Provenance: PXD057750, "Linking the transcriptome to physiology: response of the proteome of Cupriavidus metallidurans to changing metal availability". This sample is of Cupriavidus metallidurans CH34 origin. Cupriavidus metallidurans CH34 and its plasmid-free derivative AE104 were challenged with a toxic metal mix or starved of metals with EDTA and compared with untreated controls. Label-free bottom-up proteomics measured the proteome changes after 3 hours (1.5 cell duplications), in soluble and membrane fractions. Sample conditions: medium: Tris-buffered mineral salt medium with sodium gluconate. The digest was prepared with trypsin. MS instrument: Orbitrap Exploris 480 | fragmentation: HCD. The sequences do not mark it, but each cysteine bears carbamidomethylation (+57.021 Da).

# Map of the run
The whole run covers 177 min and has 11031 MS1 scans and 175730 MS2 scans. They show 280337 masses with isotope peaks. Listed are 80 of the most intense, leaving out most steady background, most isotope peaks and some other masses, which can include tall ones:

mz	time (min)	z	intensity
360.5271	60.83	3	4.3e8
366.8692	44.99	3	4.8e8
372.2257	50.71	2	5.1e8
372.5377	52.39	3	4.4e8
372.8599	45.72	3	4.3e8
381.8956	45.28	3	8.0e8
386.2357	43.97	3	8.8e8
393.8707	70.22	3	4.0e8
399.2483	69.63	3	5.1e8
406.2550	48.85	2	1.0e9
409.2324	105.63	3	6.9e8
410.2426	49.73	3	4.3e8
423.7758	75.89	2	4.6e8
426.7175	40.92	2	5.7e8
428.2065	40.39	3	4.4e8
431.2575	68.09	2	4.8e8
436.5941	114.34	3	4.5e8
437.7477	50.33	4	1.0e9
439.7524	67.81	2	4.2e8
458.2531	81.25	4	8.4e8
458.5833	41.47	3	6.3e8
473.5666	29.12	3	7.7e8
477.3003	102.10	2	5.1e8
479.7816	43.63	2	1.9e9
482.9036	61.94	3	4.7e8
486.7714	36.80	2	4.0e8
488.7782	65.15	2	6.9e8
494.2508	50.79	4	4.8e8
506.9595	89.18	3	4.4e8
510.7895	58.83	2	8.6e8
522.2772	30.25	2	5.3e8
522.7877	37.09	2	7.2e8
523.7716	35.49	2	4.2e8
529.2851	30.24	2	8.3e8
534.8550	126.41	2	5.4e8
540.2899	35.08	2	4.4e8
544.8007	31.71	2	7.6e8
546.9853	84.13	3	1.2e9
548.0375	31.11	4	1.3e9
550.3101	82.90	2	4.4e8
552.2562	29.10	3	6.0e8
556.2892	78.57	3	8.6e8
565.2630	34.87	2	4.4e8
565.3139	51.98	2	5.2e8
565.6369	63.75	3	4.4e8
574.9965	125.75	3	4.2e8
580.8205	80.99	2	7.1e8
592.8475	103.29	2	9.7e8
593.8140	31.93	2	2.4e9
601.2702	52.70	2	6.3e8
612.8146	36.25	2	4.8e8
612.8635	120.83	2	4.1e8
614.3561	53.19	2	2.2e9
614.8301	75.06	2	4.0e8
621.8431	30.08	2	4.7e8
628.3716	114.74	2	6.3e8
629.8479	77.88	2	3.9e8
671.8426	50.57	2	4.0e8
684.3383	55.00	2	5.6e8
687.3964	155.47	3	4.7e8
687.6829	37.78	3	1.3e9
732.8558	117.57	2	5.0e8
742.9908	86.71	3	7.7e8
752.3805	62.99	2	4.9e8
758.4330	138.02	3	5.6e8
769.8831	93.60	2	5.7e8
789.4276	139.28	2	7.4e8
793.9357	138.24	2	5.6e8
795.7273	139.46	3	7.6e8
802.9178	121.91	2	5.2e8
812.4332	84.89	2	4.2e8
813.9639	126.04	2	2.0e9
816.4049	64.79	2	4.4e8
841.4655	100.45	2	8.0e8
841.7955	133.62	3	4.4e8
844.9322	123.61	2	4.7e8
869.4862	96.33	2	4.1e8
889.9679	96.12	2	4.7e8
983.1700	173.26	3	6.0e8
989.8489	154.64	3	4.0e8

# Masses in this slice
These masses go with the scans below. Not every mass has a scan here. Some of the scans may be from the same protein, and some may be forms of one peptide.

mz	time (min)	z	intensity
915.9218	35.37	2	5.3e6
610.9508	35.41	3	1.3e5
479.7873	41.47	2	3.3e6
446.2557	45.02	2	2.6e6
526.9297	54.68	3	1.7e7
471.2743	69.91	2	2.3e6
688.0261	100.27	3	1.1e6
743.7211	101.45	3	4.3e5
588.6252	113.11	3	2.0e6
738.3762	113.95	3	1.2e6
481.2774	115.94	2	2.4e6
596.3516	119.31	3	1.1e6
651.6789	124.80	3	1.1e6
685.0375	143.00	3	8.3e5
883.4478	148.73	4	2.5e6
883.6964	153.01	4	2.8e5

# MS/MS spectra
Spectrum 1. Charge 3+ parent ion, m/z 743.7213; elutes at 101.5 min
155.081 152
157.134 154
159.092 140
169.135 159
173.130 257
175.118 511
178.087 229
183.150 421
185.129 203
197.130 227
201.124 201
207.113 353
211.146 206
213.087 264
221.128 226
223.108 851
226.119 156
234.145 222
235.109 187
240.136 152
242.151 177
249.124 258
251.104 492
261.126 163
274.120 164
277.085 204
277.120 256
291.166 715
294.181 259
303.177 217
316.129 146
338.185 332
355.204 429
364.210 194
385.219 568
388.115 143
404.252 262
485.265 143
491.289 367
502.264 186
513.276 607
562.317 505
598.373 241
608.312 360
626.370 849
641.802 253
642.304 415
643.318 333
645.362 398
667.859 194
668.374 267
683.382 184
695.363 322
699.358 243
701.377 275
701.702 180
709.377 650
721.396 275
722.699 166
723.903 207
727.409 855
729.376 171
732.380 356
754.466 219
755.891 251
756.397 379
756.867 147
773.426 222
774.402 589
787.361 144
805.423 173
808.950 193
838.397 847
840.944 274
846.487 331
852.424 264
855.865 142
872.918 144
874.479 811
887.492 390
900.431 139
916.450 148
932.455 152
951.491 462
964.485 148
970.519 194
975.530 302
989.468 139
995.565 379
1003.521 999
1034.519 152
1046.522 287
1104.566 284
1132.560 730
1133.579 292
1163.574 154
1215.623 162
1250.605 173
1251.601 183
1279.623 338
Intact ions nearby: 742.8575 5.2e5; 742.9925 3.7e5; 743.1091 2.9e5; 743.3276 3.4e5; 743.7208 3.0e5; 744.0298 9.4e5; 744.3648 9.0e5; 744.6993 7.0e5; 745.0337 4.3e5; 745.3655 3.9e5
Assigned peaks:
- y(1)+, 175.12
- y(3)+, 303.18
- y(8)+, 754.47
- y(15)++, 699.36
- y(16)++, 755.89
- y(17)++, 805.42
- y(18)++, 840.94
- y(11)-CH4SO+, 995.57
- y(17)-CH4SO++, 773.43
- y(18)-CH4SO++, 808.95
- y(22)-NH3++, 1034.52
- b(3)-H2O+, 274.12
- y(16)++ iso1, 756.40
Peptide call: GSFGSLAVIGGSHGM[Oxidation]TGAPLLGAR [likely]
Source protein: Bifunctional NAD(P)H-hydrate repair enzyme (nnrD, Q1LM69), if the peptide is right
Probable co-eluting peptide: RLDQITFEEM[Oxidation]LEM[Oxidation]ASLGSK (3+, m/z 744.03): y(2)+ 234.15, y(3)+ 291.17, b(3)+ 385.22, y(4)+ 404.25, b(4)+ 513.28, y(6)+ 562.32, b(6)+ 727.41, y(8)+ 838.40, b(7)+ 874.48, b(8)+ 1003.52, b(9)+ 1132.56

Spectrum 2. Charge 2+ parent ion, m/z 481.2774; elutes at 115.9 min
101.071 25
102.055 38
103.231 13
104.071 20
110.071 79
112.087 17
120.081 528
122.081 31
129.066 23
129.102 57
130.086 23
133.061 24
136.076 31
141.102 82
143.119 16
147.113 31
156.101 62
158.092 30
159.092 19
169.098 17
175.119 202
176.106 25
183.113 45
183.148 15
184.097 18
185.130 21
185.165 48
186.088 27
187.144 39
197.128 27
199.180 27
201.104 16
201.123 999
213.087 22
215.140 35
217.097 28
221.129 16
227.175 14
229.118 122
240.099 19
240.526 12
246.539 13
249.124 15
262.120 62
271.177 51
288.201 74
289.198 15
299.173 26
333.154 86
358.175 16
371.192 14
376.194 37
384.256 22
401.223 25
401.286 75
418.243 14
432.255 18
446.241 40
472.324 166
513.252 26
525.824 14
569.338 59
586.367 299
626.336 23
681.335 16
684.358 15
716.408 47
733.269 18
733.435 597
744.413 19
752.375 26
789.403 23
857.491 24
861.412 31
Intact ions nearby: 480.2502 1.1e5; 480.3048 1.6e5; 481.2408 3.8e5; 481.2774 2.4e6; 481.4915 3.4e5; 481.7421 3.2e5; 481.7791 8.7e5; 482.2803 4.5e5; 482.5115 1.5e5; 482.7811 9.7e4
Assigned peaks:
- y(1)+, 175.12
- y(2)+, 288.20
- y(3)+, 401.29
- y(4)+, 472.32
- y(5)+, 586.37
- y(6)+, 733.44
- b(2)+, 229.12
- y(1)-NH3+, 158.09
- y(2)-NH3+, 271.18
- y(3)-NH3+, 384.26
- y(5)-NH3+, 569.34
- y(6)-NH3+, 716.41
- b(3)-H2O+, 358.18
- a(2)+, 201.12
- int(AL), 185.13
- int(NA), 186.09
- int(LL-CO), 199.18
- int(LL), 227.18
- int(FN), 262.12
- int(NAL), 299.17
- int(FNA), 333.15
- int(IFNA), 446.24
- Imm-R-NH3, 112.09
- Imm-F, 120.08
Peptide call: DIFNALLR [near certain]
Source protein: Bifunctional NAD(P)H-hydrate repair enzyme (nnrD, Q1LM69)

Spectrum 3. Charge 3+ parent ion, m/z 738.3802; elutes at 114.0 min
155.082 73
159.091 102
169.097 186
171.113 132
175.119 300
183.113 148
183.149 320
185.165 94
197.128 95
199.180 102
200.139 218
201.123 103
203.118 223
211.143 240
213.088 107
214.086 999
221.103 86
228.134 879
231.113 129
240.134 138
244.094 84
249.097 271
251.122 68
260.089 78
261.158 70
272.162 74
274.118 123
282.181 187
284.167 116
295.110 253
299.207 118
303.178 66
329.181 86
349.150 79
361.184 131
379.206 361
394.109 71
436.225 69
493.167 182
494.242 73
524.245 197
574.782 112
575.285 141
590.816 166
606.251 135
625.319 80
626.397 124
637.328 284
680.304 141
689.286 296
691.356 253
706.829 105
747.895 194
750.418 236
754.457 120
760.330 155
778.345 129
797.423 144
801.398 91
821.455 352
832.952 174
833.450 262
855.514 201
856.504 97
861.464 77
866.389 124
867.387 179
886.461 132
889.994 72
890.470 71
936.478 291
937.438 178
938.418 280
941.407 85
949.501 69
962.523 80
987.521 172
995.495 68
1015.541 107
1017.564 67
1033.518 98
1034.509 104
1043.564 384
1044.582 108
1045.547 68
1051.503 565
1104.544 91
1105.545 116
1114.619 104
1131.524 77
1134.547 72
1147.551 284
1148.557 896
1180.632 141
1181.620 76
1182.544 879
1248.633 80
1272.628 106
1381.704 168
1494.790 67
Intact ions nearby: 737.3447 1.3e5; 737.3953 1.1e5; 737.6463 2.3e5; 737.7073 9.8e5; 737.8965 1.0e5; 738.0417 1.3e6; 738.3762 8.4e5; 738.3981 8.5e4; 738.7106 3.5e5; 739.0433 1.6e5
Assigned peaks:
- y(1)+, 175.12
- y(3)+, 303.18
- y(6)+, 626.40
- y(8)+, 754.46
- y(9)+, 855.51
- y(11)+, 1043.56
- y(12)+, 1180.63
- y(12)++, 590.82
- y(15)+, 1381.70
- y(15)++, 691.36
- y(16)+, 1494.79
- y(16)++, 747.90
- y(17)++, 797.42
- y(18)++, 832.95
- b(4)+, 349.15
- b(12)+, 1033.52
- y(13)-H2O++, 625.32
- b(3)-H2O+, 274.12
- y(18)++ iso1, 833.45
Peptide call: GSFGSLAVIGGSHGMTGAPLLGAR [very likely]
Source protein: Bifunctional NAD(P)H-hydrate repair enzyme (nnrD, Q1LM69)

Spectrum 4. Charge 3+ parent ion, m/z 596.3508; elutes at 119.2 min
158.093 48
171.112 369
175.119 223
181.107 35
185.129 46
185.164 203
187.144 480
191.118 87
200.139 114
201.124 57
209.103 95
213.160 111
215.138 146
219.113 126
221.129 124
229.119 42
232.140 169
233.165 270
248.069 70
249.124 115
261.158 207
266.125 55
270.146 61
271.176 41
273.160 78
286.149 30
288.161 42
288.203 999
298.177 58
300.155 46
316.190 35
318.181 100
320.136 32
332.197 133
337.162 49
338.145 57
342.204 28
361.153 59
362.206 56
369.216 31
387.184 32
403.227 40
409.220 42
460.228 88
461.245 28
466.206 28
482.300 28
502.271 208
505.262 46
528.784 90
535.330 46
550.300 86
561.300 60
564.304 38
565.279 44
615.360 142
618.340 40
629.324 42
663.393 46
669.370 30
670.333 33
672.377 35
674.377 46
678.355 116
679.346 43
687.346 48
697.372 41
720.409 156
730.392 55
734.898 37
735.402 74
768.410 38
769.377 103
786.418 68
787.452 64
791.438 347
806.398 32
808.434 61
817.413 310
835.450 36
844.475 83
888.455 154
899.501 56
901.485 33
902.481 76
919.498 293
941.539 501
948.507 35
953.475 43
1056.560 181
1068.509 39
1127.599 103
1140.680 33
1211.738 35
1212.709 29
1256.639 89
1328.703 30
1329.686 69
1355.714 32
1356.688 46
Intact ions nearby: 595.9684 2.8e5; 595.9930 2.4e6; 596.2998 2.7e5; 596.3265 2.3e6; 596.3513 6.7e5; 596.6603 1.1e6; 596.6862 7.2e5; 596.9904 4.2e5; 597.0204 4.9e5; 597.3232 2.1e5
Assigned peaks:
- y(1)+, 175.12
- y(2)+, 232.14
- y(5)+, 561.30
- y(6)+, 674.38
- y(7)+, 787.45
- y(8)+, 844.48
- y(9)+, 941.54
- y(10)++, 535.33
- y(11)+, 1140.68
- b(2)+, 215.14
- b(3)+, 316.19
- y(1)-NH3+, 158.09
- b(3)-H2O+, 298.18
- a(2)+, 187.14
Peptide call: TLTFLAAKPGLLTLDGR [near certain]
Source protein: Bifunctional NAD(P)H-hydrate repair enzyme (nnrD, Q1LM69)
Probable co-eluting peptide: VAFLVEAHQAGIFDIR (3+, m/z 595.99): b(2)+ 171.11, y(2)+ 288.20, b(3)+ 318.18, y(3)+ 403.23, y(4)+ 550.30, y(7)+ 791.44, y(8)+ 919.50, y(9)+ 1056.56, y(10)+ 1127.60, y(11)+ 1256.64

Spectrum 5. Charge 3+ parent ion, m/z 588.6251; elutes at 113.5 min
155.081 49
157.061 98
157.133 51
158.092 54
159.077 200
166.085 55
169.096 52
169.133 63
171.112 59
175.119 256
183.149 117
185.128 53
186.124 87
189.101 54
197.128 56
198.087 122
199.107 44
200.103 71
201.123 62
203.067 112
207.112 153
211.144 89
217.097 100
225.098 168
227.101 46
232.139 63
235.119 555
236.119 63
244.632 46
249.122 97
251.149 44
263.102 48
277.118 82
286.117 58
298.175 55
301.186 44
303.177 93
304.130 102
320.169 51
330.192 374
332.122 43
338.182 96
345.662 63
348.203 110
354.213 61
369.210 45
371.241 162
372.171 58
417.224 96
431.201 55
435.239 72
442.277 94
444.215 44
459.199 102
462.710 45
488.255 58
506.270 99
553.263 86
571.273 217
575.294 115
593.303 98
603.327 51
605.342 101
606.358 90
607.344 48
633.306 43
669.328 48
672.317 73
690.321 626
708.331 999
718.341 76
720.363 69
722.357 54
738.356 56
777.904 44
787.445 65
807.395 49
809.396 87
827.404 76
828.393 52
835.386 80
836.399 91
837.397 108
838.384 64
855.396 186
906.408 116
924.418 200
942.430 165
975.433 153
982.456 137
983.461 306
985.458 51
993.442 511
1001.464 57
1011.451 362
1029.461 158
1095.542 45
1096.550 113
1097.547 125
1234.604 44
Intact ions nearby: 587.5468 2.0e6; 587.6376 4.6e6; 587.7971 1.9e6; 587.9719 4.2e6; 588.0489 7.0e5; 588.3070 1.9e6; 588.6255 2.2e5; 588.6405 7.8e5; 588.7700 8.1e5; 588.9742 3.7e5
Assigned peaks: none
Peptide call: unidentified

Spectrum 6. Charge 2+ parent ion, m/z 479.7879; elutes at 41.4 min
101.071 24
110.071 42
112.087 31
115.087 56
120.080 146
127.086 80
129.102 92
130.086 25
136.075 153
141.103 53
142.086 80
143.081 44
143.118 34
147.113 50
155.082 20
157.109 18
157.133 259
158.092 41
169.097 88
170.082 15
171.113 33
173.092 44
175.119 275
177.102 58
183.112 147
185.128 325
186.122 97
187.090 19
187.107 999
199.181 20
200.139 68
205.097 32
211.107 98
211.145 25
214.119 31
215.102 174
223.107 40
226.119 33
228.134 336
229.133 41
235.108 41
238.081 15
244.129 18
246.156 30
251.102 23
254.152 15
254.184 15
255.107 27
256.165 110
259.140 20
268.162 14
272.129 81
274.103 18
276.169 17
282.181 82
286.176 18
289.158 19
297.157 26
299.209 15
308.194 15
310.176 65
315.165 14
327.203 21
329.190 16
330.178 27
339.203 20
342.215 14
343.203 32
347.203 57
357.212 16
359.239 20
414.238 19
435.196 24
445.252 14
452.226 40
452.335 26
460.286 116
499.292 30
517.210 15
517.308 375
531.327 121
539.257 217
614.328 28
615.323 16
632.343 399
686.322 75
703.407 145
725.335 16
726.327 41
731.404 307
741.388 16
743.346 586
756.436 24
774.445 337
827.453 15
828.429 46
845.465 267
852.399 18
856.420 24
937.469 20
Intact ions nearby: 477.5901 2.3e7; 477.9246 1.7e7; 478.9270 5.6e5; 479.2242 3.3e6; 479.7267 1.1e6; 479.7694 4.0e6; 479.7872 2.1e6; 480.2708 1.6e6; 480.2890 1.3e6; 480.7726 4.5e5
Assigned peaks:
- y(1)+, 175.12
- y(2)+, 276.17
- y(3)+, 347.20
- y(4)+, 460.29
- y(5)+, 531.33
- y(7)+, 703.41
- y(8)+, 774.45
- b(2)+, 185.13
- b(3)+, 256.17
- b(4)+, 327.20
- b(6)+, 499.29
- y(1)-H2O+, 157.11
- y(1)-NH3+, 158.09
- y(2)-NH3+, 259.14
- y(3)-H2O+, 329.19
- y(3)-NH3+, 330.18
- y(7)-H2O++, 343.20
- y(8)-H2O+, 756.44
- y(9)-H2O++, 414.24
- a(2)+, 157.13
- a(4)+, 299.21
- int(AAA), 214.12
- int(AAT-H2O), 226.12
- int(AAT), 244.13
- int(TAL), 286.18
- int(AAAT), 315.17
- int(ATAL), 357.21
- Imm-R-NH3, 112.09
Peptide call: LAAATALATR [near certain]
Source protein: Bifunctional NAD(P)H-hydrate repair enzyme (nnrD, Q1LM69)
Probable co-eluting peptide: DVGFSYNR (2+, m/z 479.22): b(2)+ 215.10, y(3)+ 452.23, y(4)+ 539.26, y(5)+ 686.32, y(6)+ 743.35

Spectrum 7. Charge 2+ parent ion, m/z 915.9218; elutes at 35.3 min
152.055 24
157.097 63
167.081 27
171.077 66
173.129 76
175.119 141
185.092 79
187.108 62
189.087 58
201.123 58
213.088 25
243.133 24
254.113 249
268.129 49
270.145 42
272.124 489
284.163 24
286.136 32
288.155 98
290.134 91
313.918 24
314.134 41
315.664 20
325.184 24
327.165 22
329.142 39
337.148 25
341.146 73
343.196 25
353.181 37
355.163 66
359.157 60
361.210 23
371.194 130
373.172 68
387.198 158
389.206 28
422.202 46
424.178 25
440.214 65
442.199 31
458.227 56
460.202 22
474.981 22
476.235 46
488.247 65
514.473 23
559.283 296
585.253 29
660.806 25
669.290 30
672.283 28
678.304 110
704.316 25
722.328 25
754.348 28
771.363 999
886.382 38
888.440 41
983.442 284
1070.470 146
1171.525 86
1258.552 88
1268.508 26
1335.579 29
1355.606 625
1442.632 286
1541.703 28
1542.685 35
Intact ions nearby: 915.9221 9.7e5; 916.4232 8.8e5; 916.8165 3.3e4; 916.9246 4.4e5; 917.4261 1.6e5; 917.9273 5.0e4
Assigned peaks:
- y(1)+, 175.12
- y(3)+, 387.20
- y(4)+, 488.25
- y(5)+, 559.28
- y(7)+, 771.36
- y(8)+, 886.38
- y(9)+, 983.44
- y(10)+, 1070.47
- y(11)+, 1171.53
- y(12)+, 1258.55
- y(13)+, 1355.61
- y(13)++, 678.30
- y(14)+, 1442.63
- b(2)+, 189.09
- b(3)+, 290.13
- b(4)+, 389.21
- b(5)+, 476.24
- b(16)+, 1541.70
- b(2)-H2O+, 171.08
- b(3)-H2O+, 272.12
- b(4)-H2O+, 371.19
- b(5)-H2O+, 458.23
- a(4)+, 361.21
- int(SP-CO), 157.10
- int(SP-H2O), 167.08
- int(TV-CO), 173.13
- int(SP), 185.09
- int(VS), 187.11
- int(TV), 201.12
- int(PD), 213.09
- int(ATP), 270.15
- int(VSP), 284.16
- int(TVS), 288.16
- int(TPD), 314.13
- int(SPST), 373.17
- int(PSTSPD), 585.25
Peptide call: STTVSPSTSPDPDATPDR [near certain]
Source protein: Bifunctional NAD(P)H-hydrate repair enzyme (nnrD, Q1LM69)

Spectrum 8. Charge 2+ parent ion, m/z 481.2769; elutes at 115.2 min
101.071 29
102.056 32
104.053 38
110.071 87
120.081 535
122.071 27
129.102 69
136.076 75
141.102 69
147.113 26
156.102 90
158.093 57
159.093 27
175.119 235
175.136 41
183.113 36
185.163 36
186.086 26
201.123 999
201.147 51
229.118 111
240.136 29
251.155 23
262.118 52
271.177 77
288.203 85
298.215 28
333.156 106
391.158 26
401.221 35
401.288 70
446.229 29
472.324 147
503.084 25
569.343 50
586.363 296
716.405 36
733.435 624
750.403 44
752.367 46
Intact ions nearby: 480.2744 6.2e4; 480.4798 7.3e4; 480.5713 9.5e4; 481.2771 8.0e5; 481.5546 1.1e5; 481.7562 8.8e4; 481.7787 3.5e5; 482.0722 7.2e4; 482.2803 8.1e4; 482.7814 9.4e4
Same precursor as scan 2. The peaks in common include that scan's b(2)+, y(1)+, y(2)+, y(3)+, y(4)+, y(5)+ and y(6)+.
Assigned peaks:
- y(1)+, 175.12
- y(2)+, 288.20
- y(3)+, 401.29
- y(4)+, 472.32
- y(5)+, 586.36
- y(6)+, 733.44
- b(2)+, 229.12
- y(1)-NH3+, 158.09
- y(2)-NH3+, 271.18
- y(5)-NH3+, 569.34
- y(6)-NH3+, 716.41
- a(2)+, 201.12
- int(NA), 186.09
- int(FN), 262.12
- int(ALL), 298.22
- int(FNA), 333.16
- Imm-F, 120.08
Peptide call: DIFNALLR [near certain]
Source protein: Bifunctional NAD(P)H-hydrate repair enzyme (nnrD, Q1LM69)

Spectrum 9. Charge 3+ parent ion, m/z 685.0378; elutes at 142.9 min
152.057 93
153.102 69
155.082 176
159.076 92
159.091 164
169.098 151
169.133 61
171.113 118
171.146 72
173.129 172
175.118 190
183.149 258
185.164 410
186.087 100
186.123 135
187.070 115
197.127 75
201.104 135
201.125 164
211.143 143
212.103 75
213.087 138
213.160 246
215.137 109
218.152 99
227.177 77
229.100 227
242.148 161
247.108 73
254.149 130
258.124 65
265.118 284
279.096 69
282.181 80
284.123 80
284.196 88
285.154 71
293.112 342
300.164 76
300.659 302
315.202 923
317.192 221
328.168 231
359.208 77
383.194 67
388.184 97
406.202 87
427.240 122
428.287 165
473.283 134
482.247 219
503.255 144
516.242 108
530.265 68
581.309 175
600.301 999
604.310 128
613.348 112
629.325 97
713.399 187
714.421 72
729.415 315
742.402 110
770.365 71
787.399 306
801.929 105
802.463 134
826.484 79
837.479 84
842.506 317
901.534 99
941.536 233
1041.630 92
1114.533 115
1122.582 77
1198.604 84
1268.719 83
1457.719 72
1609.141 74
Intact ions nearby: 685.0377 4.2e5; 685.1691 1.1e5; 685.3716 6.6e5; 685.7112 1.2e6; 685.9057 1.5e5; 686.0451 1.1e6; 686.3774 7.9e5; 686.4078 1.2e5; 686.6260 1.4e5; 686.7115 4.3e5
Assigned peaks:
- y(1)+, 175.12
- y(3)+, 317.19
- y(5)+, 503.26
- y(6)+, 600.30
- y(6)++, 300.66
- y(7)+, 713.40
- y(8)+, 826.48
- y(12)+, 1198.60
- b(2)+, 213.16
- b(5)+, 629.33
- b(6)+, 742.40
- y(3)-NH3+, 300.16
- b(7)-H2O+, 837.48
- a(2)+, 185.16
- a(6)+, 714.42
- int(LPA), 282.18
- int(PAD), 284.12
- int(LIG), 284.20
- int(VETW), 516.24
- Imm-W, 159.09
Peptide call: LVETWLIGEADLLPADAAR [near certain]
Source protein: Bifunctional NAD(P)H-hydrate repair enzyme (nnrD, Q1LM69)
Probable co-eluting peptide: EYLQPGVPMVVLETALPAK (3+, m/z 685.71): b(2)+ 293.11, y(3)+ 315.20, y(4)+ 428.29, y(7)+ 729.42, b(7)+ 787.40, y(12)+ 1268.72

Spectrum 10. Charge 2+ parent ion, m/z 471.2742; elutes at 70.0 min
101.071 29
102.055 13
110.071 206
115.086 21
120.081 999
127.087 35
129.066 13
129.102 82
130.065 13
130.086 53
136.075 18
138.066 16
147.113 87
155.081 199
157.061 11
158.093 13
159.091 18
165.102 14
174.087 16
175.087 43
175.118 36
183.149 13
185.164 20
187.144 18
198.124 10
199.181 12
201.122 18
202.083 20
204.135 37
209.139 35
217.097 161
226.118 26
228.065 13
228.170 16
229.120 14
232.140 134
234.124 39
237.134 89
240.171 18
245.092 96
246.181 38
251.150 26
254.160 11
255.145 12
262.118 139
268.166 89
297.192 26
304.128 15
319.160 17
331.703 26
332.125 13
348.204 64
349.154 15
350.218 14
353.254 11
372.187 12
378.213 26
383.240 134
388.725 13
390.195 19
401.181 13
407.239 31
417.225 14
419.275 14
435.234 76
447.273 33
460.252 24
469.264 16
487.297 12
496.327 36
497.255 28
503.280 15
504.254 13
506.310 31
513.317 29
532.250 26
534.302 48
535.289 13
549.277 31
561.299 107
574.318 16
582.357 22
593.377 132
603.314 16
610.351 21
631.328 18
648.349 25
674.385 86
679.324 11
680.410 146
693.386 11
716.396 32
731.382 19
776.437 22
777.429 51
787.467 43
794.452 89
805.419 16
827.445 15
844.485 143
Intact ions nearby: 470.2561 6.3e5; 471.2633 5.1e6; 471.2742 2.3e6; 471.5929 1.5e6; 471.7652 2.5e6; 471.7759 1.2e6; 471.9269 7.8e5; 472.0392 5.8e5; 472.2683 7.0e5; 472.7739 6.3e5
Relative to scan 4, this peptide measures about 845.50 Da lighter. Shared peaks include scan 4's y(1)+, y(2)+, y(5)+, y(6)+, y(7)+ and y(8)+.
Assigned peaks:
- y(1)+, 175.12
- y(2)+, 232.14
- y(4)+, 460.25
- y(5)+, 561.30
- y(6)+, 674.39
- y(7)+, 787.47
- y(8)+, 844.49
- b(2)+, 155.08
- b(3)+, 268.17
- y(1)-NH3+, 158.09
- a(2)+, 127.09
- a(3)+, 240.17
Peptide call: PGLLTLDGR [near certain]
Source protein: Bifunctional NAD(P)H-hydrate repair enzyme (nnrD, Q1LM69)

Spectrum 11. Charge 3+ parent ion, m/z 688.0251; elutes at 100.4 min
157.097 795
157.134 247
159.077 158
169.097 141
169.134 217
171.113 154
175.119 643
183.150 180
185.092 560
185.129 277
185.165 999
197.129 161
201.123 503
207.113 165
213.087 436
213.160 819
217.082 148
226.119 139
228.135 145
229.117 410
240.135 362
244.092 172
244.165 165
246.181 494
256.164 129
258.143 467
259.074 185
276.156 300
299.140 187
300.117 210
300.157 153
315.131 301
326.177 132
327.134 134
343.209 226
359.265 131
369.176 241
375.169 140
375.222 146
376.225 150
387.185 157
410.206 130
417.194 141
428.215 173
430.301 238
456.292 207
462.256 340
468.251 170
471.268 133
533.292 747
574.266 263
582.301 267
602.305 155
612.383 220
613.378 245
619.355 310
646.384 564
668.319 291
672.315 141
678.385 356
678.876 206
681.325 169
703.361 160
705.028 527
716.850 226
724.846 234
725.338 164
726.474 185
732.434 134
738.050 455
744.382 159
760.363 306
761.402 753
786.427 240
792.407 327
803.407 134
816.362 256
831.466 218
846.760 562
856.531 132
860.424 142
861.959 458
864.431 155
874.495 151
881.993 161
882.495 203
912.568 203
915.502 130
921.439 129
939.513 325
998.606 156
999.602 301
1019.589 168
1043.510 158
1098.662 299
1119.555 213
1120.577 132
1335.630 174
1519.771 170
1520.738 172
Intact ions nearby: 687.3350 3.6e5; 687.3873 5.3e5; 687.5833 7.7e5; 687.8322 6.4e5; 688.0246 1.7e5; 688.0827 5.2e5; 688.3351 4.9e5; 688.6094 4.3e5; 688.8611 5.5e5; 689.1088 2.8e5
Assigned peaks:
- y(1)+, 175.12
- y(3)+, 343.21
- y(4)+, 456.29
- y(5)+, 619.36
- y(6)+, 732.43
- b(2)+, 213.16
- b(12)+, 1043.51
- y(3)-NH3+, 326.18
- a(2)+, 185.17
Peptide call: LVASGTGPAGMTASELYLPAR [very likely]
Source protein: Bifunctional NAD(P)H-hydrate repair enzyme (nnrD, Q1LM69)
Probable co-eluting peptide: MKDQAIVCNIGHFDNEIDIASVEK (4+, m/z 687.33): y(2)+ 276.16, b(3)+ 375.17, y(3)+ 375.22, y(4)+ 462.26, y(5)+ 533.29, b(5)+ 574.27, y(7)+ 761.40

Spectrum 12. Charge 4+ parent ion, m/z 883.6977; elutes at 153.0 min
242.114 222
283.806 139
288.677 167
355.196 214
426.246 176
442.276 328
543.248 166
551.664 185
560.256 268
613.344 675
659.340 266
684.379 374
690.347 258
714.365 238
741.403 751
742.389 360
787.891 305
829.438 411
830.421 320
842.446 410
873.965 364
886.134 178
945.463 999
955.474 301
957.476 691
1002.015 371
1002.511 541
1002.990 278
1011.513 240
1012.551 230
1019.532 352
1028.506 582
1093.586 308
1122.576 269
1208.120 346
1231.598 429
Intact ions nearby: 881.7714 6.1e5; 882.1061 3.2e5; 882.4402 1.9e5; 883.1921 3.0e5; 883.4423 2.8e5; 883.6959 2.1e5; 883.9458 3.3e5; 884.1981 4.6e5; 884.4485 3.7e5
Assigned peaks:
- y(4)+, 442.28
- y(6)+, 613.34
- y(7)+, 684.38
- y(8)+, 741.40
- y(9)+, 842.45
- y(10)+, 957.48
- y(11)+, 1028.51
- b(10)+, 1231.60
- b(12)++, 714.37
- b(13)++, 787.89
- b(16)++, 945.46
- b(17)++, 1002.02
- b(20)++, 1122.58
- y(22)-H2O++, 1093.59
- int(PSG), 242.11
- int(IPSG), 355.20
- int(PVFSLD), 659.34
- b(17)++ iso1, 1002.51
Peptide call: WIDHLNN[Deamidated]SHLPVFSLDIPSGLFADTGAGNPAVR [toss-up]; or WIDHLN[Deamidated]NSHLPVFSLDIPSGLFADTGAGNPAVR [toss-up]
Source protein: Bifunctional NAD(P)H-hydrate repair enzyme (nnrD, Q1LM69)

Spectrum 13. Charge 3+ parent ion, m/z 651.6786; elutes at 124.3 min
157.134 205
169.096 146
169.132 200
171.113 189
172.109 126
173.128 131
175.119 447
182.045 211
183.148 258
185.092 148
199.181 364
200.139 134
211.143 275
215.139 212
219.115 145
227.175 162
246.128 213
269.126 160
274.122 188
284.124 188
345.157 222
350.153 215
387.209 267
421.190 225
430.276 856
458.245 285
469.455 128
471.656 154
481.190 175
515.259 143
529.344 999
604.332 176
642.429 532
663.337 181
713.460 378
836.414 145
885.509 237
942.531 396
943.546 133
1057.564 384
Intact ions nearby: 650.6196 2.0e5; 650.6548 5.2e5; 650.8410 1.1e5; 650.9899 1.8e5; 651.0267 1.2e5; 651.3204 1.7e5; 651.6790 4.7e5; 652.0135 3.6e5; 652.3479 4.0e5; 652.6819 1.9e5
Assigned peaks:
- y(1)+, 175.12
- y(4)+, 430.28
- y(5)+, 529.34
- y(6)+, 642.43
- y(7)+, 713.46
- y(9)+, 885.51
- y(10)+, 942.53
- y(11)+, 1057.56
- y(14)++, 663.34
- b(2)+, 227.18
- b(3)+, 387.21
- a(2)+, 199.18
- int(VA), 171.11
- int(LC-CO), 246.13
- int(PGN), 269.13
- int(LC), 274.12
- int(CLA), 345.16
- int(LCLA), 458.25
Peptide call: ILCLAGPGNN[Deamidated]GGDALVAALR [very likely]
Source protein: Bifunctional NAD(P)H-hydrate repair enzyme (nnrD, Q1LM69)

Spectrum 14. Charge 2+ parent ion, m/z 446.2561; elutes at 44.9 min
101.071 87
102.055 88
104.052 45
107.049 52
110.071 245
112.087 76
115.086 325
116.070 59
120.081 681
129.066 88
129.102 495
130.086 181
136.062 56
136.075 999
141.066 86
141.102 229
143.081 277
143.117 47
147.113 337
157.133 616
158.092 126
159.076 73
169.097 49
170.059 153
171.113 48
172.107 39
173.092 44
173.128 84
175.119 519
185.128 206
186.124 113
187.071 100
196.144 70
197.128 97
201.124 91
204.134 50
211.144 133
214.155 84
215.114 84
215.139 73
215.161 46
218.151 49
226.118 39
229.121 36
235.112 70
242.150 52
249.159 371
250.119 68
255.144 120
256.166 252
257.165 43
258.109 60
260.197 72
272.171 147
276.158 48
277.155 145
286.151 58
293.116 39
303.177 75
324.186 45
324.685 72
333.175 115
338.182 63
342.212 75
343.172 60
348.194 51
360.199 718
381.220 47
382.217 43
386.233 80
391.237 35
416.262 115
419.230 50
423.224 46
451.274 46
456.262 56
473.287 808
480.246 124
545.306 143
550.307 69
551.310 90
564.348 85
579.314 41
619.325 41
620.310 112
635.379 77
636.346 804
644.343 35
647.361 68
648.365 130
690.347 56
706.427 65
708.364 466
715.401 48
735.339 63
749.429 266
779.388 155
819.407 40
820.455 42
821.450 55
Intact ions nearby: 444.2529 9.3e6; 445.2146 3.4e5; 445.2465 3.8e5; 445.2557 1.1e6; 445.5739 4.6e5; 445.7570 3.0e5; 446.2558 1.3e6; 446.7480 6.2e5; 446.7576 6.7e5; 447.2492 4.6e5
Assigned peaks:
- y(1)+, 175.12
- y(3)+, 303.18
- y(4)+, 360.20
- y(5)+, 473.29
- y(6)+, 636.35
- y(7)+, 749.43
- b(2)+, 143.08
- b(3)+, 256.17
- b(4)+, 419.23
- y(1)-NH3+, 158.09
- y(2)-NH3+, 215.11
- y(3)-NH3+, 286.15
- y(4)-NH3+, 343.17
- y(6)-NH3+, 619.33
- a(2)+, 115.09
- int(LGA), 242.15
- int(ALY), 348.19
- Imm-R-NH3, 112.09
- Imm-Y, 136.08
Peptide call: AALYLGAGR [near certain]
Source protein: Bifunctional NAD(P)H-hydrate repair enzyme (nnrD, Q1LM69)

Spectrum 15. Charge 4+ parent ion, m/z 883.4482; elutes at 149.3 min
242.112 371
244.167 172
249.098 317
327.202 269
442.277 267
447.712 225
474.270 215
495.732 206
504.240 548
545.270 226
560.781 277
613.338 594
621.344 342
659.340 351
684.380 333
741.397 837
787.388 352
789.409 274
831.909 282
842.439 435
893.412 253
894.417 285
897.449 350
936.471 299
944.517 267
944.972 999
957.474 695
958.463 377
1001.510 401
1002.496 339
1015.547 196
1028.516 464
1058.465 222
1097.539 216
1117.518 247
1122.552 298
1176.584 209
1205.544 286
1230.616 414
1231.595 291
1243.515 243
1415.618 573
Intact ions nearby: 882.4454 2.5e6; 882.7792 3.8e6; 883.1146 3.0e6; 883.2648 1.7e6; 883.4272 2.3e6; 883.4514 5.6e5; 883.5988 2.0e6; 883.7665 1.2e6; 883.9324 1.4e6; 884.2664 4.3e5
Assigned peaks:
- y(4)+, 442.28
- y(6)+, 613.34
- y(7)+, 684.38
- y(8)+, 741.40
- y(9)+, 842.44
- y(10)+, 957.47
- y(11)+, 1028.52
- b(7)+, 893.41
- b(9)+, 1117.52
- b(10)+, 1230.62
- b(13)++, 787.39
- b(16)++, 944.97
- b(17)++, 1001.51
- b(16)-NH3++, 936.47
- int(PSG), 242.11
- int(PVFSLD), 659.34
- b(7)+ iso1, 894.42
Peptide call: WIDHLNNSHLPVFSLDIPSGLFADTGAGNPAVR [very likely]
Source protein: Bifunctional NAD(P)H-hydrate repair enzyme (nnrD, Q1LM69)

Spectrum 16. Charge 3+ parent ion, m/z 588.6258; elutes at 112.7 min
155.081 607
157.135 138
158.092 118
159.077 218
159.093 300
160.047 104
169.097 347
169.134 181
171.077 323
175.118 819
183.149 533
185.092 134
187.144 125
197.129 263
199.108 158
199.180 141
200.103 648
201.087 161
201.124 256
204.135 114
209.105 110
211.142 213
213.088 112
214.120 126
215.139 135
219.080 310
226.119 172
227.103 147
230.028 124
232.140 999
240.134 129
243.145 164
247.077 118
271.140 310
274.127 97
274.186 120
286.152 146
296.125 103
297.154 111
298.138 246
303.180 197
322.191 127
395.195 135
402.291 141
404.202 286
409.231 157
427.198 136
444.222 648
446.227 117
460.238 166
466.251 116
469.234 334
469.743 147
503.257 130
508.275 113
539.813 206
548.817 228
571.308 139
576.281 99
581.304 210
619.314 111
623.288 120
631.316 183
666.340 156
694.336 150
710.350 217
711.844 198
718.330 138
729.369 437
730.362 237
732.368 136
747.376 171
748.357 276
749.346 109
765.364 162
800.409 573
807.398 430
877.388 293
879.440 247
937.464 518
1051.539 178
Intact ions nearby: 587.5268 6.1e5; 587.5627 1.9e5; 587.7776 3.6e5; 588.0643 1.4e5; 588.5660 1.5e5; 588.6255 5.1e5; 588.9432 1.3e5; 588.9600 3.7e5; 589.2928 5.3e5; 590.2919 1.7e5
Assigned peaks:
- y(1)+, 175.12
- y(2)+, 232.14
- y(4)+, 444.22
- y(6)+, 729.37
- y(7)+, 800.41
- y(8)+, 937.46
- y(8)++, 469.23
- y(12)++, 711.84
- y(13)++, 747.38
- b(3)+, 200.10
- b(4)+, 271.14
- y(1)-NH3+, 158.09
- y(4)-NH3+, 427.20
- a(4)+, 243.15
- int(AAA), 214.12
- Imm-W, 159.09
Peptide call: AGAAAADWLHAWVPN[Deamidated]GR [near certain]
Source protein: Bifunctional NAD(P)H-hydrate repair enzyme (nnrD, Q1LM69)

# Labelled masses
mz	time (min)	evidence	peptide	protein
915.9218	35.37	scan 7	STTVSPSTSPDPDATPDR	nnrD
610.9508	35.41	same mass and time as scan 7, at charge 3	STTVSPSTSPDPDATPDR	nnrD
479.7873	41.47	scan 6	LAAATALATR	nnrD
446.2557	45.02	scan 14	AALYLGAGR	nnrD
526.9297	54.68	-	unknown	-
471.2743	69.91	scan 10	PGLLTLDGR	nnrD
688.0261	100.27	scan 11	LVASGTGPAGMTASELYLPAR	nnrD
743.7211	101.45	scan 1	GSFGSLAVIGGSHGM[Oxidation]TGAPLLGAR (uncertain)	nnrD, if the peptide is right
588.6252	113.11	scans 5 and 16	AGAAAADWLHAWVPN[Deamidated]GR	nnrD
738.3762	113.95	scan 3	GSFGSLAVIGGSHGMTGAPLLGAR	nnrD
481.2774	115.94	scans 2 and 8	DIFNALLR	nnrD
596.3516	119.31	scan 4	TLTFLAAKPGLLTLDGR	nnrD
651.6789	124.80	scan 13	ILCLAGPGNN[Deamidated]GGDALVAALR	nnrD
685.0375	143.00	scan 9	LVETWLIGEADLLPADAAR	nnrD
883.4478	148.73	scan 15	WIDHLNNSHLPVFSLDIPSGLFADTGAGNPAVR	nnrD
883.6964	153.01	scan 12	WIDHLNN[Deamidated]SHLPVFSLDIPSGLFADTGAGNPAVR (site uncertain)	nnrD

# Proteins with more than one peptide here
- Scans 2, 3, 4, 6, 7, 8, 9, 10, 11, 12, 13, 14, 15 and 16: 12 peptides of Bifunctional NAD(P)H-hydrate repair enzyme (nnrD, Q1LM69). These scans cover residues 2-19, 58-94, 101-119, 172-204, 208-224, 269-301, 421-430 and 503-531 of its 535 residues. Scan 1 may belong here too.